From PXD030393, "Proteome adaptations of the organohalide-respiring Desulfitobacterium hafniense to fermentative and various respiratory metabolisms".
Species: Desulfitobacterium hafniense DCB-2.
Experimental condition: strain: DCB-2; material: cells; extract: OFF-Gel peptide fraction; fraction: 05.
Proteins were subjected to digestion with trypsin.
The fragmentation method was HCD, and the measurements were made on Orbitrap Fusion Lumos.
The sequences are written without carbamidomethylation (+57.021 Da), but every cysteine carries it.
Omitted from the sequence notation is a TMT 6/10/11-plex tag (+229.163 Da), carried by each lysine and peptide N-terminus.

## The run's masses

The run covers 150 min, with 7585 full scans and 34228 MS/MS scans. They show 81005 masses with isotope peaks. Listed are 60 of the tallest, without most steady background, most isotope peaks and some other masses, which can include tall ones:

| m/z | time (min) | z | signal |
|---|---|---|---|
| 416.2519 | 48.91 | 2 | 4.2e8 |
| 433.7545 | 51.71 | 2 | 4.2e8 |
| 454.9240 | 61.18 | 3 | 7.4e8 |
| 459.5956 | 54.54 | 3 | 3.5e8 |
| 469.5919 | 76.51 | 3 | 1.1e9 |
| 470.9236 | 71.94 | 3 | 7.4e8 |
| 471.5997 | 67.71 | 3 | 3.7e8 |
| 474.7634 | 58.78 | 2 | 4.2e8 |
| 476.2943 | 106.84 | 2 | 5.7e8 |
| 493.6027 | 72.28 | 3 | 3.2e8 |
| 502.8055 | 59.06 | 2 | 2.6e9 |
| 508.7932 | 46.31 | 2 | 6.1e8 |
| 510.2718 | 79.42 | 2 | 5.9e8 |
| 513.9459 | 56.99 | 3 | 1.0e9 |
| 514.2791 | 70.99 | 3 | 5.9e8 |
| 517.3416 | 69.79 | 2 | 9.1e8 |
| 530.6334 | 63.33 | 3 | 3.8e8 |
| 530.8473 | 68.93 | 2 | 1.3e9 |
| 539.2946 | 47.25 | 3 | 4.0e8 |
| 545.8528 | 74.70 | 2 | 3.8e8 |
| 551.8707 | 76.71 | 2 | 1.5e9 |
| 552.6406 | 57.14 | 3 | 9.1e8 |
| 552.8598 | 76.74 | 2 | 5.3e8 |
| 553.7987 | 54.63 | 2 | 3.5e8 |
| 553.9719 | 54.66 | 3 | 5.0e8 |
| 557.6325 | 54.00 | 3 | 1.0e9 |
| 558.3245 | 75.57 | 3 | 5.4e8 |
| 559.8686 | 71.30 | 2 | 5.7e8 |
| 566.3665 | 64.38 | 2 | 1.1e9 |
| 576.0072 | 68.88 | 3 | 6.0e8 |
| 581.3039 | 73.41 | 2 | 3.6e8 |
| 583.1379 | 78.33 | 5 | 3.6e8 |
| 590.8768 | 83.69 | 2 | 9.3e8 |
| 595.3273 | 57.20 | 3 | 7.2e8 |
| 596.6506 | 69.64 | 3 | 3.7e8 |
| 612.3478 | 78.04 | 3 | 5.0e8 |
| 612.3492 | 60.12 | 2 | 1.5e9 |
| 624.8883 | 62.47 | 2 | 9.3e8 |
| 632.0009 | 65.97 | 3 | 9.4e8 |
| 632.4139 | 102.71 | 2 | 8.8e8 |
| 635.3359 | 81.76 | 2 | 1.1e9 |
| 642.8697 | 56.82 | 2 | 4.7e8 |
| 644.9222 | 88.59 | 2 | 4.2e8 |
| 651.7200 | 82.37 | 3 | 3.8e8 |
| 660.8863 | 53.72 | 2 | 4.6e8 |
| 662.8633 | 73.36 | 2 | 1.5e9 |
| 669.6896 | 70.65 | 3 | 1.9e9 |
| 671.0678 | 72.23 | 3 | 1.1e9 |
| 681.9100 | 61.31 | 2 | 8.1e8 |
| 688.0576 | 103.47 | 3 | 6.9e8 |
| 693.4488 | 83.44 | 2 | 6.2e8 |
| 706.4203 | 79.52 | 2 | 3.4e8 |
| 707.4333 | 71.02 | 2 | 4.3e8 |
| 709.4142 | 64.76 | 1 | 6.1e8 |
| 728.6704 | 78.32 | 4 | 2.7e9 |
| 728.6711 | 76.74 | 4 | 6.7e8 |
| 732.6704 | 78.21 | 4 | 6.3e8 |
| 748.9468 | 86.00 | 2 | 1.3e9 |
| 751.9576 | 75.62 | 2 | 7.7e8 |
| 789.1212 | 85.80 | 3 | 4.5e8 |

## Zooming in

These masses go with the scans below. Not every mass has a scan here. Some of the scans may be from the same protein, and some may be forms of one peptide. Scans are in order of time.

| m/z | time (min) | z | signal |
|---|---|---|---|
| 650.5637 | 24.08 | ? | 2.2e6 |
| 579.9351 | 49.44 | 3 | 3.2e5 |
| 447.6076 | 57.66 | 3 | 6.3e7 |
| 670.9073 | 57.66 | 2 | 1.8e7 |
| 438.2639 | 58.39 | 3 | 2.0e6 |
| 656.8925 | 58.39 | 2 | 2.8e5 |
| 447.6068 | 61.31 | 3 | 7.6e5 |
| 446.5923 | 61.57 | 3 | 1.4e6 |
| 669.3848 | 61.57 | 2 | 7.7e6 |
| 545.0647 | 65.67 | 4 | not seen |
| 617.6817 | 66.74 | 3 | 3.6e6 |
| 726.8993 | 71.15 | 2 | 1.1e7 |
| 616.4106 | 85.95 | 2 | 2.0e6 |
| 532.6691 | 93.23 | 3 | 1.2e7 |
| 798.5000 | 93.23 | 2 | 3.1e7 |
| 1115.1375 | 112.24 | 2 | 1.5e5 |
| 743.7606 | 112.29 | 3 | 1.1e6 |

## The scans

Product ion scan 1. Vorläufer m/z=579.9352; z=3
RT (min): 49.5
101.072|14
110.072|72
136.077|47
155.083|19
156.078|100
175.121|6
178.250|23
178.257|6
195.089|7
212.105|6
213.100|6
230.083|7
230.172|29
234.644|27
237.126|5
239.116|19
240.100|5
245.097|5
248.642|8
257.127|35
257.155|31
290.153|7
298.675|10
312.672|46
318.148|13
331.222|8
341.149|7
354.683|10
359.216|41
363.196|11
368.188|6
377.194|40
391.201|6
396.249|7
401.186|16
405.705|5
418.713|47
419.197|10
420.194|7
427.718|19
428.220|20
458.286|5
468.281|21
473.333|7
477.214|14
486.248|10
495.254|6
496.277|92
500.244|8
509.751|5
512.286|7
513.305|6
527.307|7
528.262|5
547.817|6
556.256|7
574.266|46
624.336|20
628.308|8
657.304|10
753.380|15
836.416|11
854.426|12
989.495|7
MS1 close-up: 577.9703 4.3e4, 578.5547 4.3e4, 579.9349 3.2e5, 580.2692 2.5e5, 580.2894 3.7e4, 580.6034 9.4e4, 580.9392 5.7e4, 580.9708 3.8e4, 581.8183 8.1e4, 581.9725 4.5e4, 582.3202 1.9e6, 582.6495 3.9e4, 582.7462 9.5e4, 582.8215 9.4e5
Peaks accounted for: 156.078 -> y1 +H, 257.127 -> y2 +T, 420.194 -> y3 +Y, 477.214 -> y4 +G, 574.266 -> y5 +P, 359.216 -> b1 +E, 496.277 -> b2 +H, 248.642 -> b2²⁺, 624.336 -> b3 +Q, 312.672 -> b3²⁺, 753.380 -> b4 +E, 377.194 -> b4²⁺, 854.426 -> b5 +T, 427.718 -> b5²⁺, 239.116 -> y2-H2O, 556.256 -> y5-H2O, 657.304 -> y6-CH4SO, 368.188 -> b4-H2O²⁺, 836.416 -> b5-H2O, 418.713 -> b5-H2O²⁺, 500.244 -> b6-H2O²⁺, 331.222 -> a1, 468.281 -> a2, 155.083 -> internal-PG, 245.097 -> internal-M[Oxidation]P, 318.148 -> internal-PGY, 419.197 -> internal-PGYT, 101.072 -> imm Q, 110.072 -> imm H, 136.077 -> imm Y, 230.172 -> intact tag, 428.220 -> b5²⁺ M+1
Ranked matches:
- EHQETYM[Oxidation]PGYTH, 99%
Source protein: Argininosuccinate lyase (argH, B8FWX3)

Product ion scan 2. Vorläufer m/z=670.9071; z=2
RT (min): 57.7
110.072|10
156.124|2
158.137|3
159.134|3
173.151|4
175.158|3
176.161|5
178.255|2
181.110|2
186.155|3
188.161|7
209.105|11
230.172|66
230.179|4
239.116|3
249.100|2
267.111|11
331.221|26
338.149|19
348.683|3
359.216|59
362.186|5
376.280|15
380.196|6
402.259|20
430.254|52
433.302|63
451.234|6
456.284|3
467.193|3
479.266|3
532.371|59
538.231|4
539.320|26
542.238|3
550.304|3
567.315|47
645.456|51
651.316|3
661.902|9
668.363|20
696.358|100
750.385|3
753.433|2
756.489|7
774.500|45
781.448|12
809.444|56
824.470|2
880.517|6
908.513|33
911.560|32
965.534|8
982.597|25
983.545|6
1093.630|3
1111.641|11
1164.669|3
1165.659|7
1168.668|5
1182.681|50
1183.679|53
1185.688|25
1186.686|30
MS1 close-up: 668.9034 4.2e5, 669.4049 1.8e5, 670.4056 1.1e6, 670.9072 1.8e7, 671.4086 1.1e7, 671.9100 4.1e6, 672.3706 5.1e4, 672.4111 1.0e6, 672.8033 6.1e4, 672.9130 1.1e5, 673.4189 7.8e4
Peaks accounted for: 376.280 -> y1 +K, 433.302 -> y2 +G, 532.371 -> y3 +V, 645.456 -> y4 +I, 774.500 -> y5 +E, 911.560 -> y6 +H, 456.284 -> y6²⁺, 982.597 -> y7 +A, 359.216 -> b1 +E, 430.254 -> b2 +A, 567.315 -> b3 +H, 696.358 -> b4 +E, 348.683 -> b4²⁺, 809.444 -> b5 +I, 908.513 -> b6 +V, 965.534 -> b7 +G, 756.489 -> y5-H2O, 331.221 -> a1, 402.259 -> a2, 539.320 -> a3, 668.363 -> a4, 781.448 -> a5, 880.517 -> a6, 661.902 -> parent-H2O²⁺, 181.110 -> internal-AH-CO, 209.105 -> internal-AH, 239.116 -> internal-HE-CO, 249.100 -> internal-HE-H2O, 267.111 -> internal-HE, 338.149 -> internal-AHE, 362.186 -> internal-HEI-H2O, 380.196 -> internal-HEI, 451.234 -> internal-AHEI, 479.266 -> internal-HEIV, 110.072 -> imm H, 230.172 -> intact tag
Ranked matches:
- EAHEIVGK, 99%
Source protein: Argininosuccinate lyase (argH, B8FWX3)

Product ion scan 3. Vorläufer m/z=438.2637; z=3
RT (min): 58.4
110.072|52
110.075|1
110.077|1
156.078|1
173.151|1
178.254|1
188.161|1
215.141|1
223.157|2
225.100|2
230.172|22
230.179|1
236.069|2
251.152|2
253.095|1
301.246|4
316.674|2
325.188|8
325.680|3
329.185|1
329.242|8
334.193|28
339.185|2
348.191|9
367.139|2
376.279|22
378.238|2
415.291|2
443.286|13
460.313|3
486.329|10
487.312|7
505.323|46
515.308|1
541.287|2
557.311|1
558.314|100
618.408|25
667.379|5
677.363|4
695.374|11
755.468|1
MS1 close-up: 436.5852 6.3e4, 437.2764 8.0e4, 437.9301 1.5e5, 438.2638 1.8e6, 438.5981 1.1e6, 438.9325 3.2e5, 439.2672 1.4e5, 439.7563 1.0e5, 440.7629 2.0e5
Peaks accounted for: 376.279 -> y1 +K, 505.323 -> y2 +E, 618.408 -> y3 +L, 755.468 -> y4 +H, 378.238 -> y4²⁺, 329.242 -> b1 +V, 443.286 -> b2 +N, 558.314 -> b3 +D, 695.374 -> b4 +H, 348.191 -> b4²⁺, 487.312 -> y2-H2O, 541.287 -> b3-NH3, 677.363 -> b4-H2O, 339.185 -> b4-H2O²⁺, 301.246 -> a1, 415.291 -> a2, 667.379 -> a4, 223.157 -> internal-HL-CO, 225.100 -> internal-DH-CO, 251.152 -> internal-HL, 253.095 -> internal-DH, 367.139 -> internal-NDH, 110.072 -> imm H, 230.172 -> intact tag
Ranked matches:
- VNDHLEK, 99%
Source protein: Prepilin-type N-terminal cleavage/methylation domain-containing protein (Dhaf_3552, B8FQA9)

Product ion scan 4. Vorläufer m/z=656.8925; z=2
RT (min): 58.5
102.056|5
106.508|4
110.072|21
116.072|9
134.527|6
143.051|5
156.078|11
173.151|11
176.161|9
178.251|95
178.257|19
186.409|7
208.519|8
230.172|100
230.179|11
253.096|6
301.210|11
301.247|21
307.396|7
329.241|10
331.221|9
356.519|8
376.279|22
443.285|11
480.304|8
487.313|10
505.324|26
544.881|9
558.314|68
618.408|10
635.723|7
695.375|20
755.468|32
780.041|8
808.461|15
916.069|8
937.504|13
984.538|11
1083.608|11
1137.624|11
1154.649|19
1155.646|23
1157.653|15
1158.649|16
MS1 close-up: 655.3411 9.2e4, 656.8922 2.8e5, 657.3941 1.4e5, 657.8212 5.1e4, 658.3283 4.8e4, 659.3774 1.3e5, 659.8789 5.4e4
Same neutral mass as scan 3, in a different charge state and at about the same time. The peaks in common include that scan's b1, b2, b3, b4, y1, y2, y3 and y4.
Peaks accounted for: 376.279 -> y1 +K, 505.324 -> y2 +E, 618.408 -> y3 +L, 755.468 -> y4 +H, 984.538 -> y6 +ND, 329.241 -> b1 +V, 443.285 -> b2 +N, 558.314 -> b3 +D, 695.375 -> b4 +H, 808.461 -> b5 +L, 937.504 -> b6 +E, 487.313 -> y2-H2O, 301.247 -> a1, 102.056 -> imm E, 110.072 -> imm H, 230.172 -> intact tag
Ranked matches:
- VNDHLEK, 99%
Source protein: Prepilin-type N-terminal cleavage/methylation domain-containing protein (Dhaf_3552, B8FQA9)

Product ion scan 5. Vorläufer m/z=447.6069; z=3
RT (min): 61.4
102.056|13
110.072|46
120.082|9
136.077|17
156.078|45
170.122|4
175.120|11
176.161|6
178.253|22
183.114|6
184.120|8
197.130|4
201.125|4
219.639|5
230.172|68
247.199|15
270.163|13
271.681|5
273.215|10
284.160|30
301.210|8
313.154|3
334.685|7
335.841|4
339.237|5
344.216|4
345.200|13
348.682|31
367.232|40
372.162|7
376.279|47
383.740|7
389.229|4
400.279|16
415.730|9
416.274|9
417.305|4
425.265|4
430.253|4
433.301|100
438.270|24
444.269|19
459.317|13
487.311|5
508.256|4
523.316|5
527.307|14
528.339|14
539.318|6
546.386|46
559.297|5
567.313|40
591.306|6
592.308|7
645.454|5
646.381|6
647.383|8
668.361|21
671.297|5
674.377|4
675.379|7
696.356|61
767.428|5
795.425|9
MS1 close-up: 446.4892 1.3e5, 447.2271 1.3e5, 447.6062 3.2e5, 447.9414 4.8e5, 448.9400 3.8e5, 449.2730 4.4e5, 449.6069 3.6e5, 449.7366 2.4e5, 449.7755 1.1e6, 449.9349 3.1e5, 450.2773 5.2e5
Same neutral mass as scan 2, at another charge, but 4 min later. The peaks in common include scan 2's b2, b3, b4, b4²⁺, y1, y2 and y4.
Peaks accounted for: 376.279 -> y1 +K, 433.301 -> y2 +G, 645.454 -> y4 +IV, 430.253 -> b2 +EA, 567.313 -> b3 +H, 284.160 -> b3²⁺, 696.356 -> b4 +E, 348.682 -> b4²⁺, 416.274 -> y2-NH3, 539.318 -> a3, 668.361 -> a4, 102.056 -> imm E, 110.072 -> imm H, 230.172 -> intact tag
Ranked matches:
- EAHEIVGK, 55%
- EAHEVIGK, 35%
Source protein: Argininosuccinate lyase (argH, B8FWX3), if the peptide is right

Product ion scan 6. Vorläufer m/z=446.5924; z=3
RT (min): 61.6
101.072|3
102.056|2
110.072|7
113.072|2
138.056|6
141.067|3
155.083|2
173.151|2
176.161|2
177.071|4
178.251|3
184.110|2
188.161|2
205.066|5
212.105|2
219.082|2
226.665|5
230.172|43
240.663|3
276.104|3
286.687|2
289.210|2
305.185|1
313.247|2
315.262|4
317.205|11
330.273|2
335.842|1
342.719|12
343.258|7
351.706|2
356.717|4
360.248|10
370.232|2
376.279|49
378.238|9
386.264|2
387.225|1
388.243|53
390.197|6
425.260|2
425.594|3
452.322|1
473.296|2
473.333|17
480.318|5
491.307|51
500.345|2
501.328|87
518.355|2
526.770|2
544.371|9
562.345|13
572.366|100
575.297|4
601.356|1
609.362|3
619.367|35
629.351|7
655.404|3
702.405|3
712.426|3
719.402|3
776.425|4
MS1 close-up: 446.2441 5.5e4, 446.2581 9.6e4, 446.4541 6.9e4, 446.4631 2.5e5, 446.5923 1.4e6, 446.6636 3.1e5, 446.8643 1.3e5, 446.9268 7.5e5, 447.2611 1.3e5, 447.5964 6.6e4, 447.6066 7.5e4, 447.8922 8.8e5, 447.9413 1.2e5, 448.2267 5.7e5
Peaks accounted for: 376.279 -> y1 +K, 491.307 -> y2 +D, 562.345 -> y3 +A, 619.367 -> y4 +G, 317.205 -> b1 +S, 388.243 -> b2 +A, 501.328 -> b3 +L, 572.366 -> b4 +A, 719.402 -> b5 +M[Oxidation], 776.425 -> b6 +G, 473.296 -> y2-H2O, 601.356 -> y4-H2O, 702.405 -> y5-CH4SO, 370.232 -> b2-H2O, 655.404 -> b5-CH4SO, 712.426 -> b6-CH4SO, 289.210 -> a1, 360.248 -> a2, 473.333 -> a3, 544.371 -> a4, 425.260 -> parent-CH4SO³⁺, 177.071 -> internal-M[Oxidation]G-CO, 205.066 -> internal-M[Oxidation]G, 219.082 -> internal-AM[Oxidation], 276.104 -> internal-AM[Oxidation]G, 230.172 -> intact tag, 425.594 -> parent-CH4SO³⁺ M+1
Ranked matches:
- SALAM[Oxidation]GADK, 99%
Source protein: Electron transfer flavoprotein subunit beta (Dhaf_2862, B8FXG6)

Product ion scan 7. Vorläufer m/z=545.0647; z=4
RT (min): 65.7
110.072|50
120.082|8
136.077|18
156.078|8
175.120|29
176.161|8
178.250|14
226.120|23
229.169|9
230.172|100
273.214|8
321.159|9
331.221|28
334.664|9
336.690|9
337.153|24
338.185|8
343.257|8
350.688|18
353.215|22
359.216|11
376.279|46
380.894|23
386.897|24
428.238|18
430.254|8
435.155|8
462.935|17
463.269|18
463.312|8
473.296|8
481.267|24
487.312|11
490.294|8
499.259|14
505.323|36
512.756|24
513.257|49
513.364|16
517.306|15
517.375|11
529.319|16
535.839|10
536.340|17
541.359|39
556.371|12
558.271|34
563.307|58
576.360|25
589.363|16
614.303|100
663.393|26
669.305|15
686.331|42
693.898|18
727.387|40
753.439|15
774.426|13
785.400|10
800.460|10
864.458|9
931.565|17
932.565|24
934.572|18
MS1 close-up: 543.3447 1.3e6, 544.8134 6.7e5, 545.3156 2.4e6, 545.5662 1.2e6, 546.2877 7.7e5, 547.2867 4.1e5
Peaks accounted for: 376.279 -> y1 +K, 505.323 -> y2 +E, 576.360 -> y3 +A, 663.393 -> y4 +S, 563.307 -> b3 +AFD, 350.688 -> b4²⁺ +H, 529.319 -> b5²⁺ +K, 353.215 -> b5³⁺, 386.897 -> b6³⁺ +T, 693.898 -> b8²⁺ +LD, 462.935 -> b8³⁺, 487.312 -> y2-H2O, 774.426 -> y5-NH3, 273.214 -> a1, 110.072 -> imm H, 120.082 -> imm F, 230.172 -> intact tag, 463.269 -> b8³⁺ M+1
Ranked matches:
- AFDHKTLDQSAEK, 99%
Source protein: Small ribosomal subunit protein uS10 (rpsJ, B8G1W5)

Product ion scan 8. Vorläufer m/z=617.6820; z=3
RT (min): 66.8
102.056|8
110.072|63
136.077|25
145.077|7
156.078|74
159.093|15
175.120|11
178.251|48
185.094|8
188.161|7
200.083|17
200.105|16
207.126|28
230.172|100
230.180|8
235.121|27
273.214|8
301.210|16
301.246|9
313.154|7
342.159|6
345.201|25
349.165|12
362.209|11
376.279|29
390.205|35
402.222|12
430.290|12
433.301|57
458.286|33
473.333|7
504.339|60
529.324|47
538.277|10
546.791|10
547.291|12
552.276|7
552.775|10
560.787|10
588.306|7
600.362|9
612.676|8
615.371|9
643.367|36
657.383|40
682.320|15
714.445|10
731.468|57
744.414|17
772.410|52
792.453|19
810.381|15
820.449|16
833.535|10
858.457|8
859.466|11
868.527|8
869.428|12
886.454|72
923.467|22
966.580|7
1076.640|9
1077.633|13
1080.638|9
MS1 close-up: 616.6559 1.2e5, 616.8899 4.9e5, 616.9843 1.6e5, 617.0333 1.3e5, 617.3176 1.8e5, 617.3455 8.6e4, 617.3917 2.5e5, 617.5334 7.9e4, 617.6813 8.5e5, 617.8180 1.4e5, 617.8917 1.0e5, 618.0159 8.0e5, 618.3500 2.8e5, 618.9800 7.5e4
Peaks accounted for: 376.279 -> y1 +K, 433.301 -> y2 +G, 504.339 -> y3 +A, 731.468 -> y5 +NL, 868.527 -> y6 +H, 345.201 -> b1 +D, 458.286 -> b2 +L, 529.324 -> b3 +A, 643.367 -> b4 +N, 772.410 -> b5 +E, 886.454 -> b6 +N, 560.787 -> b8²⁺ +PH, 714.445 -> y5-NH3, 869.428 -> b6-NH3, 552.276 -> b8-NH3²⁺, 430.290 -> a2, 615.371 -> a4, 744.414 -> a5, 858.457 -> a6, 207.126 -> internal-PH-CO, 235.121 -> internal-PH, 349.165 -> internal-NPH, 102.056 -> imm E, 110.072 -> imm H, 230.172 -> intact tag, 552.775 -> b8-NH3²⁺ M+1
Ranked matches:
- DLANENPHNLAGK, 99%
Source protein: FAD dependent oxidoreductase (Dhaf_4237, B8FUH4)

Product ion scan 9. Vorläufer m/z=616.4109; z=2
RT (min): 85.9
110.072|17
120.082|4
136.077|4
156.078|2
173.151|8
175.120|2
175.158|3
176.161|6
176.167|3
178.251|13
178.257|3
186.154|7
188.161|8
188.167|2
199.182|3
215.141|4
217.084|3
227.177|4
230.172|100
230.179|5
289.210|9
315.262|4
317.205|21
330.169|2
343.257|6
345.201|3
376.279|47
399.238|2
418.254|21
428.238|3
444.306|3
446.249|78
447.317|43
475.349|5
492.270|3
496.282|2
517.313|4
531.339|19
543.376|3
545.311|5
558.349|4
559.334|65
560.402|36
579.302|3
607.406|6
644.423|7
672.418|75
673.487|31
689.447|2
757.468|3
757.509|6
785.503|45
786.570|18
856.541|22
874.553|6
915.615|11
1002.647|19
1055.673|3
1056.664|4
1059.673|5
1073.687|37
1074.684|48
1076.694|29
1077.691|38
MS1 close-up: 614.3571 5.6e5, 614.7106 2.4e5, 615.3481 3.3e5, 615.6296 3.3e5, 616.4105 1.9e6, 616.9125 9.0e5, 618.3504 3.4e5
Peaks accounted for: 376.279 -> y1 +K, 447.317 -> y2 +A, 560.402 -> y3 +L, 673.487 -> y4 +L, 786.570 -> y5 +I, 915.615 -> y6 +E, 317.205 -> b1 +S, 446.249 -> b2 +E, 559.334 -> b3 +I, 672.418 -> b4 +L, 785.503 -> b5 +L, 856.541 -> b6 +A, 543.376 -> y3-NH3, 428.238 -> b2-H2O, 289.210 -> a1, 418.254 -> a2, 531.339 -> a3, 644.423 -> a4, 757.509 -> a5, 607.406 -> parent-H2O²⁺, 199.182 -> internal-IL-CO, 227.177 -> internal-IL, 230.172 -> intact tag
Ranked matches:
- SEILLAK, 98%
Source protein: Glycosyl transferase group 1 (Dhaf_4496, B8FWJ9)

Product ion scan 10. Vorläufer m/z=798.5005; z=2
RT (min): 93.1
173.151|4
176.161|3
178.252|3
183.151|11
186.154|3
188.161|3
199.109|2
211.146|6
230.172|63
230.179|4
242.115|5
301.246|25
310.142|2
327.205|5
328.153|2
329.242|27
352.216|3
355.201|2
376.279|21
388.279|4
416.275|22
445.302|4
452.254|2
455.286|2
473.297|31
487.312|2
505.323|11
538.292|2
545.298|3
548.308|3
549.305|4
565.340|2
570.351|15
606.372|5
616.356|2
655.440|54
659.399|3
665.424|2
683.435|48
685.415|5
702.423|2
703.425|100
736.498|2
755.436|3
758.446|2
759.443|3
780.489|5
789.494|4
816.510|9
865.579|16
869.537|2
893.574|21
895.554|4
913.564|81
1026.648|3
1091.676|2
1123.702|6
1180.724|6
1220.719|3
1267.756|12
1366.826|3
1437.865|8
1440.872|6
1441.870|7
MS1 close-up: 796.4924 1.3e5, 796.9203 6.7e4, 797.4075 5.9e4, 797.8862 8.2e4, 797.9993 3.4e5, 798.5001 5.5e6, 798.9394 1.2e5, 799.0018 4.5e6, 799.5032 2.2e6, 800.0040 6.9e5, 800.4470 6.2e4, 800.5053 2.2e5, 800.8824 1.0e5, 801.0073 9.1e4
Peaks accounted for: 376.279 -> y1 +K, 505.323 -> y2 +E, 606.372 -> y3 +T, 703.425 -> y4 +P, 816.510 -> y5 +L, 913.564 -> y6 +P, 1026.648 -> y7 +I, 1123.702 -> y8 +P, 1180.724 -> y9 +G, 1267.756 -> y10 +S, 329.242 -> b1 +V, 416.275 -> b2 +S, 473.297 -> b3 +G, 570.351 -> b4 +P, 683.435 -> b5 +I, 780.489 -> b6 +P, 893.574 -> b7 +L, 1091.676 -> b9 +PT, 1220.719 -> b10 +E, 487.312 -> y2-H2O, 685.415 -> y4-H2O, 895.554 -> y6-H2O, 455.286 -> b3-H2O, 665.424 -> b5-H2O, 301.246 -> a1, 388.279 -> a2, 445.302 -> a3, 655.440 -> a5, 865.579 -> a7, 789.494 -> parent-H2O²⁺, 183.151 -> internal-PI-CO, 199.109 -> internal-PT, 211.146 -> internal-PI, 242.115 -> internal-SGP, 310.142 -> internal-PTE-H2O, 328.153 -> internal-PTE, 355.201 -> internal-SGPI, 538.292 -> internal-PLPTE, 230.172 -> intact tag
Ranked matches:
- VSGPIPLPTEK, 99%
Source protein: Small ribosomal subunit protein uS10 (rpsJ, B8G1W5)

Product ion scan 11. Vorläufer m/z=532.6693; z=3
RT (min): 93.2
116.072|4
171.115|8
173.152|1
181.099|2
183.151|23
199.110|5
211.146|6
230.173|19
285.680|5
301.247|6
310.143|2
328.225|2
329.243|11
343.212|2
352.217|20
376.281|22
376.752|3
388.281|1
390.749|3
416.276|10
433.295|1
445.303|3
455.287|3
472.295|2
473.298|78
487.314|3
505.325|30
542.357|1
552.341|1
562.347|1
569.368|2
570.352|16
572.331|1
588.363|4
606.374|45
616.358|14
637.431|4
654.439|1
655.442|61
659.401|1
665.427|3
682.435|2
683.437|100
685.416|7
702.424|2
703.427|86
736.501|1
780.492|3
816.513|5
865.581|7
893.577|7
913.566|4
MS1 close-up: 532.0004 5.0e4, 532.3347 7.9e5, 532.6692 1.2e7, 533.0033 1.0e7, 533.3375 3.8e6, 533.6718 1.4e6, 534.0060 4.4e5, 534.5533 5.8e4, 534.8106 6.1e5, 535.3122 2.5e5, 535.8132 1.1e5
Same neutral mass as scan 10, in a different charge state and at about the same time. Recurring here: scan 10's b6, b7, y1, y2, y3, y4, y5 and y6.
Peaks accounted for: 376.281 -> y1 +K, 505.325 -> y2 +E, 606.374 -> y3 +T, 703.427 -> y4 +P, 352.217 -> y4²⁺, 816.513 -> y5 +L, 913.566 -> y6 +P, 329.243 -> b1 +V, 416.276 -> b2 +S, 473.298 -> b3 +G, 570.352 -> b4 +P, 683.437 -> b5 +I, 780.492 -> b6 +P, 893.577 -> b7 +L, 487.314 -> y2-H2O, 588.363 -> y3-H2O, 685.416 -> y4-H2O, 343.212 -> y4-H2O²⁺, 455.287 -> b3-H2O, 552.341 -> b4-H2O, 665.427 -> b5-H2O, 301.247 -> a1, 388.281 -> a2, 445.303 -> a3, 542.357 -> a4, 655.442 -> a5, 865.581 -> a7, 171.115 -> internal-PT-CO, 181.099 -> internal-PT-H2O, 183.151 -> internal-PI-CO, 199.110 -> internal-PT, 211.146 -> internal-PI, 230.173 -> intact tag
Ranked matches:
- VSGPIPLPTEK, 99%
Source protein: Small ribosomal subunit protein uS10 (rpsJ, B8G1W5)

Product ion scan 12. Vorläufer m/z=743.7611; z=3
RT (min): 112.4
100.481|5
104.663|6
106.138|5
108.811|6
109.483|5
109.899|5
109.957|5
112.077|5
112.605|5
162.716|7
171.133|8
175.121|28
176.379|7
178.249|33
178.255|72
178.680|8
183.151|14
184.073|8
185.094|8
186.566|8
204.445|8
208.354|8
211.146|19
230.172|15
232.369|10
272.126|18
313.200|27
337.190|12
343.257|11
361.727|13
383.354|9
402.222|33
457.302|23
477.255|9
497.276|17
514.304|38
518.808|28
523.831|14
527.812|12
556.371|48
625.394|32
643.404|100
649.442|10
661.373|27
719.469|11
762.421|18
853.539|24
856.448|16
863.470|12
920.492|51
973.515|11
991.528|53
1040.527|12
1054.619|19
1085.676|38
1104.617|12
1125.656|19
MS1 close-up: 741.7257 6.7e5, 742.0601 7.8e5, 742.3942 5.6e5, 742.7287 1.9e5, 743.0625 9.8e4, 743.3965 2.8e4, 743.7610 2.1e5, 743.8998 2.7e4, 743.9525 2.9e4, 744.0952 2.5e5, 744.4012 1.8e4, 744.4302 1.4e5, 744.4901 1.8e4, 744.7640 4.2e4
Peaks accounted for: 175.121 -> y1 +R, 514.304 -> y4 +PLE, 661.373 -> y5 +F, 762.421 -> y6 +T, 863.470 -> y7 +T, 920.492 -> y8 +G, 991.528 -> y9 +A, 1104.617 -> y10 +L, 343.257 -> b1 +L, 457.302 -> b2 +N, 556.371 -> b3 +V, 643.404 -> b4 +S, 853.539 -> b6 +PL, 1054.619 -> b9 +GSG, 1125.656 -> b10 +A, 497.276 -> y4-NH3, 973.515 -> y9-H2O, 625.394 -> b4-H2O, 183.151 -> internal-PL-CO, 185.094 -> internal-SP, 211.146 -> internal-PL, 230.172 -> intact tag
Ranked matches:
- LNVSPLGSGALAGTTFPLER, 99%
Source protein: Argininosuccinate lyase (argH, B8FWX3)

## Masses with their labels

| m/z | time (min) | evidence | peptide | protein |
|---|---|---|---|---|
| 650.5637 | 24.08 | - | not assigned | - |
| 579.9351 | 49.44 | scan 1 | EHQETYM[Oxidation]PGYTH | argH |
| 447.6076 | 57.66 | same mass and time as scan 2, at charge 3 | EAHEIVGK | argH |
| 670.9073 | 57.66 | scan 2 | EAHEIVGK | argH |
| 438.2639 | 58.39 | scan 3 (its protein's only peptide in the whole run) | VNDHLEK | Prepilin-type N-terminal cleavage/methylation domain-containing protein (B8FQA9) (rests on one peptide) |
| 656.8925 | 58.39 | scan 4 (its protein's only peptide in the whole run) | VNDHLEK | Prepilin-type N-terminal cleavage/methylation domain-containing protein (B8FQA9) (rests on one peptide) |
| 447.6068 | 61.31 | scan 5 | EAHEIVGK (uncertain) | argH, if the peptide is right |
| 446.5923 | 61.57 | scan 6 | SALAM[Oxidation]GADK | Electron transfer flavoprotein subunit beta (B8FXG6) |
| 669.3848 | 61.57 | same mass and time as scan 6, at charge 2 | SALAM[Oxidation]GADK | Electron transfer flavoprotein subunit beta (B8FXG6) |
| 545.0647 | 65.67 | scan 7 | AFDHKTLDQSAEK | rpsJ |
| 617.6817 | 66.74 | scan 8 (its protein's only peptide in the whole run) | DLANENPHNLAGK | FAD dependent oxidoreductase (B8FUH4) (rests on one peptide) |
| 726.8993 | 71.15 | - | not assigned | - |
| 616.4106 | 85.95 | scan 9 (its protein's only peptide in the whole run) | SEILLAK | Glycosyl transferase group 1 (B8FWJ9) (rests on one peptide) |
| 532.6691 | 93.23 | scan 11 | VSGPIPLPTEK | rpsJ |
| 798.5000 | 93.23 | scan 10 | VSGPIPLPTEK | rpsJ |
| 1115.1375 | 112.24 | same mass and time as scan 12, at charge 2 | LNVSPLGSGALAGTTFPLER | argH |
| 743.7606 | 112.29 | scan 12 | LNVSPLGSGALAGTTFPLER | argH |

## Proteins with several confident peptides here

- Scans 1, 2 and 12: 3 peptides of Argininosuccinate lyase (argH, B8FWX3). These scans cover residues 144-155, 189-208 and 382-389 of its 461 residues. Scan 5 may belong here too.
- Scans 7, 10 and 11: 2 peptides of Small ribosomal subunit protein uS10 (rpsJ, B8G1W5). These scans cover residues 12-24 and 36-46 of its 102 residues.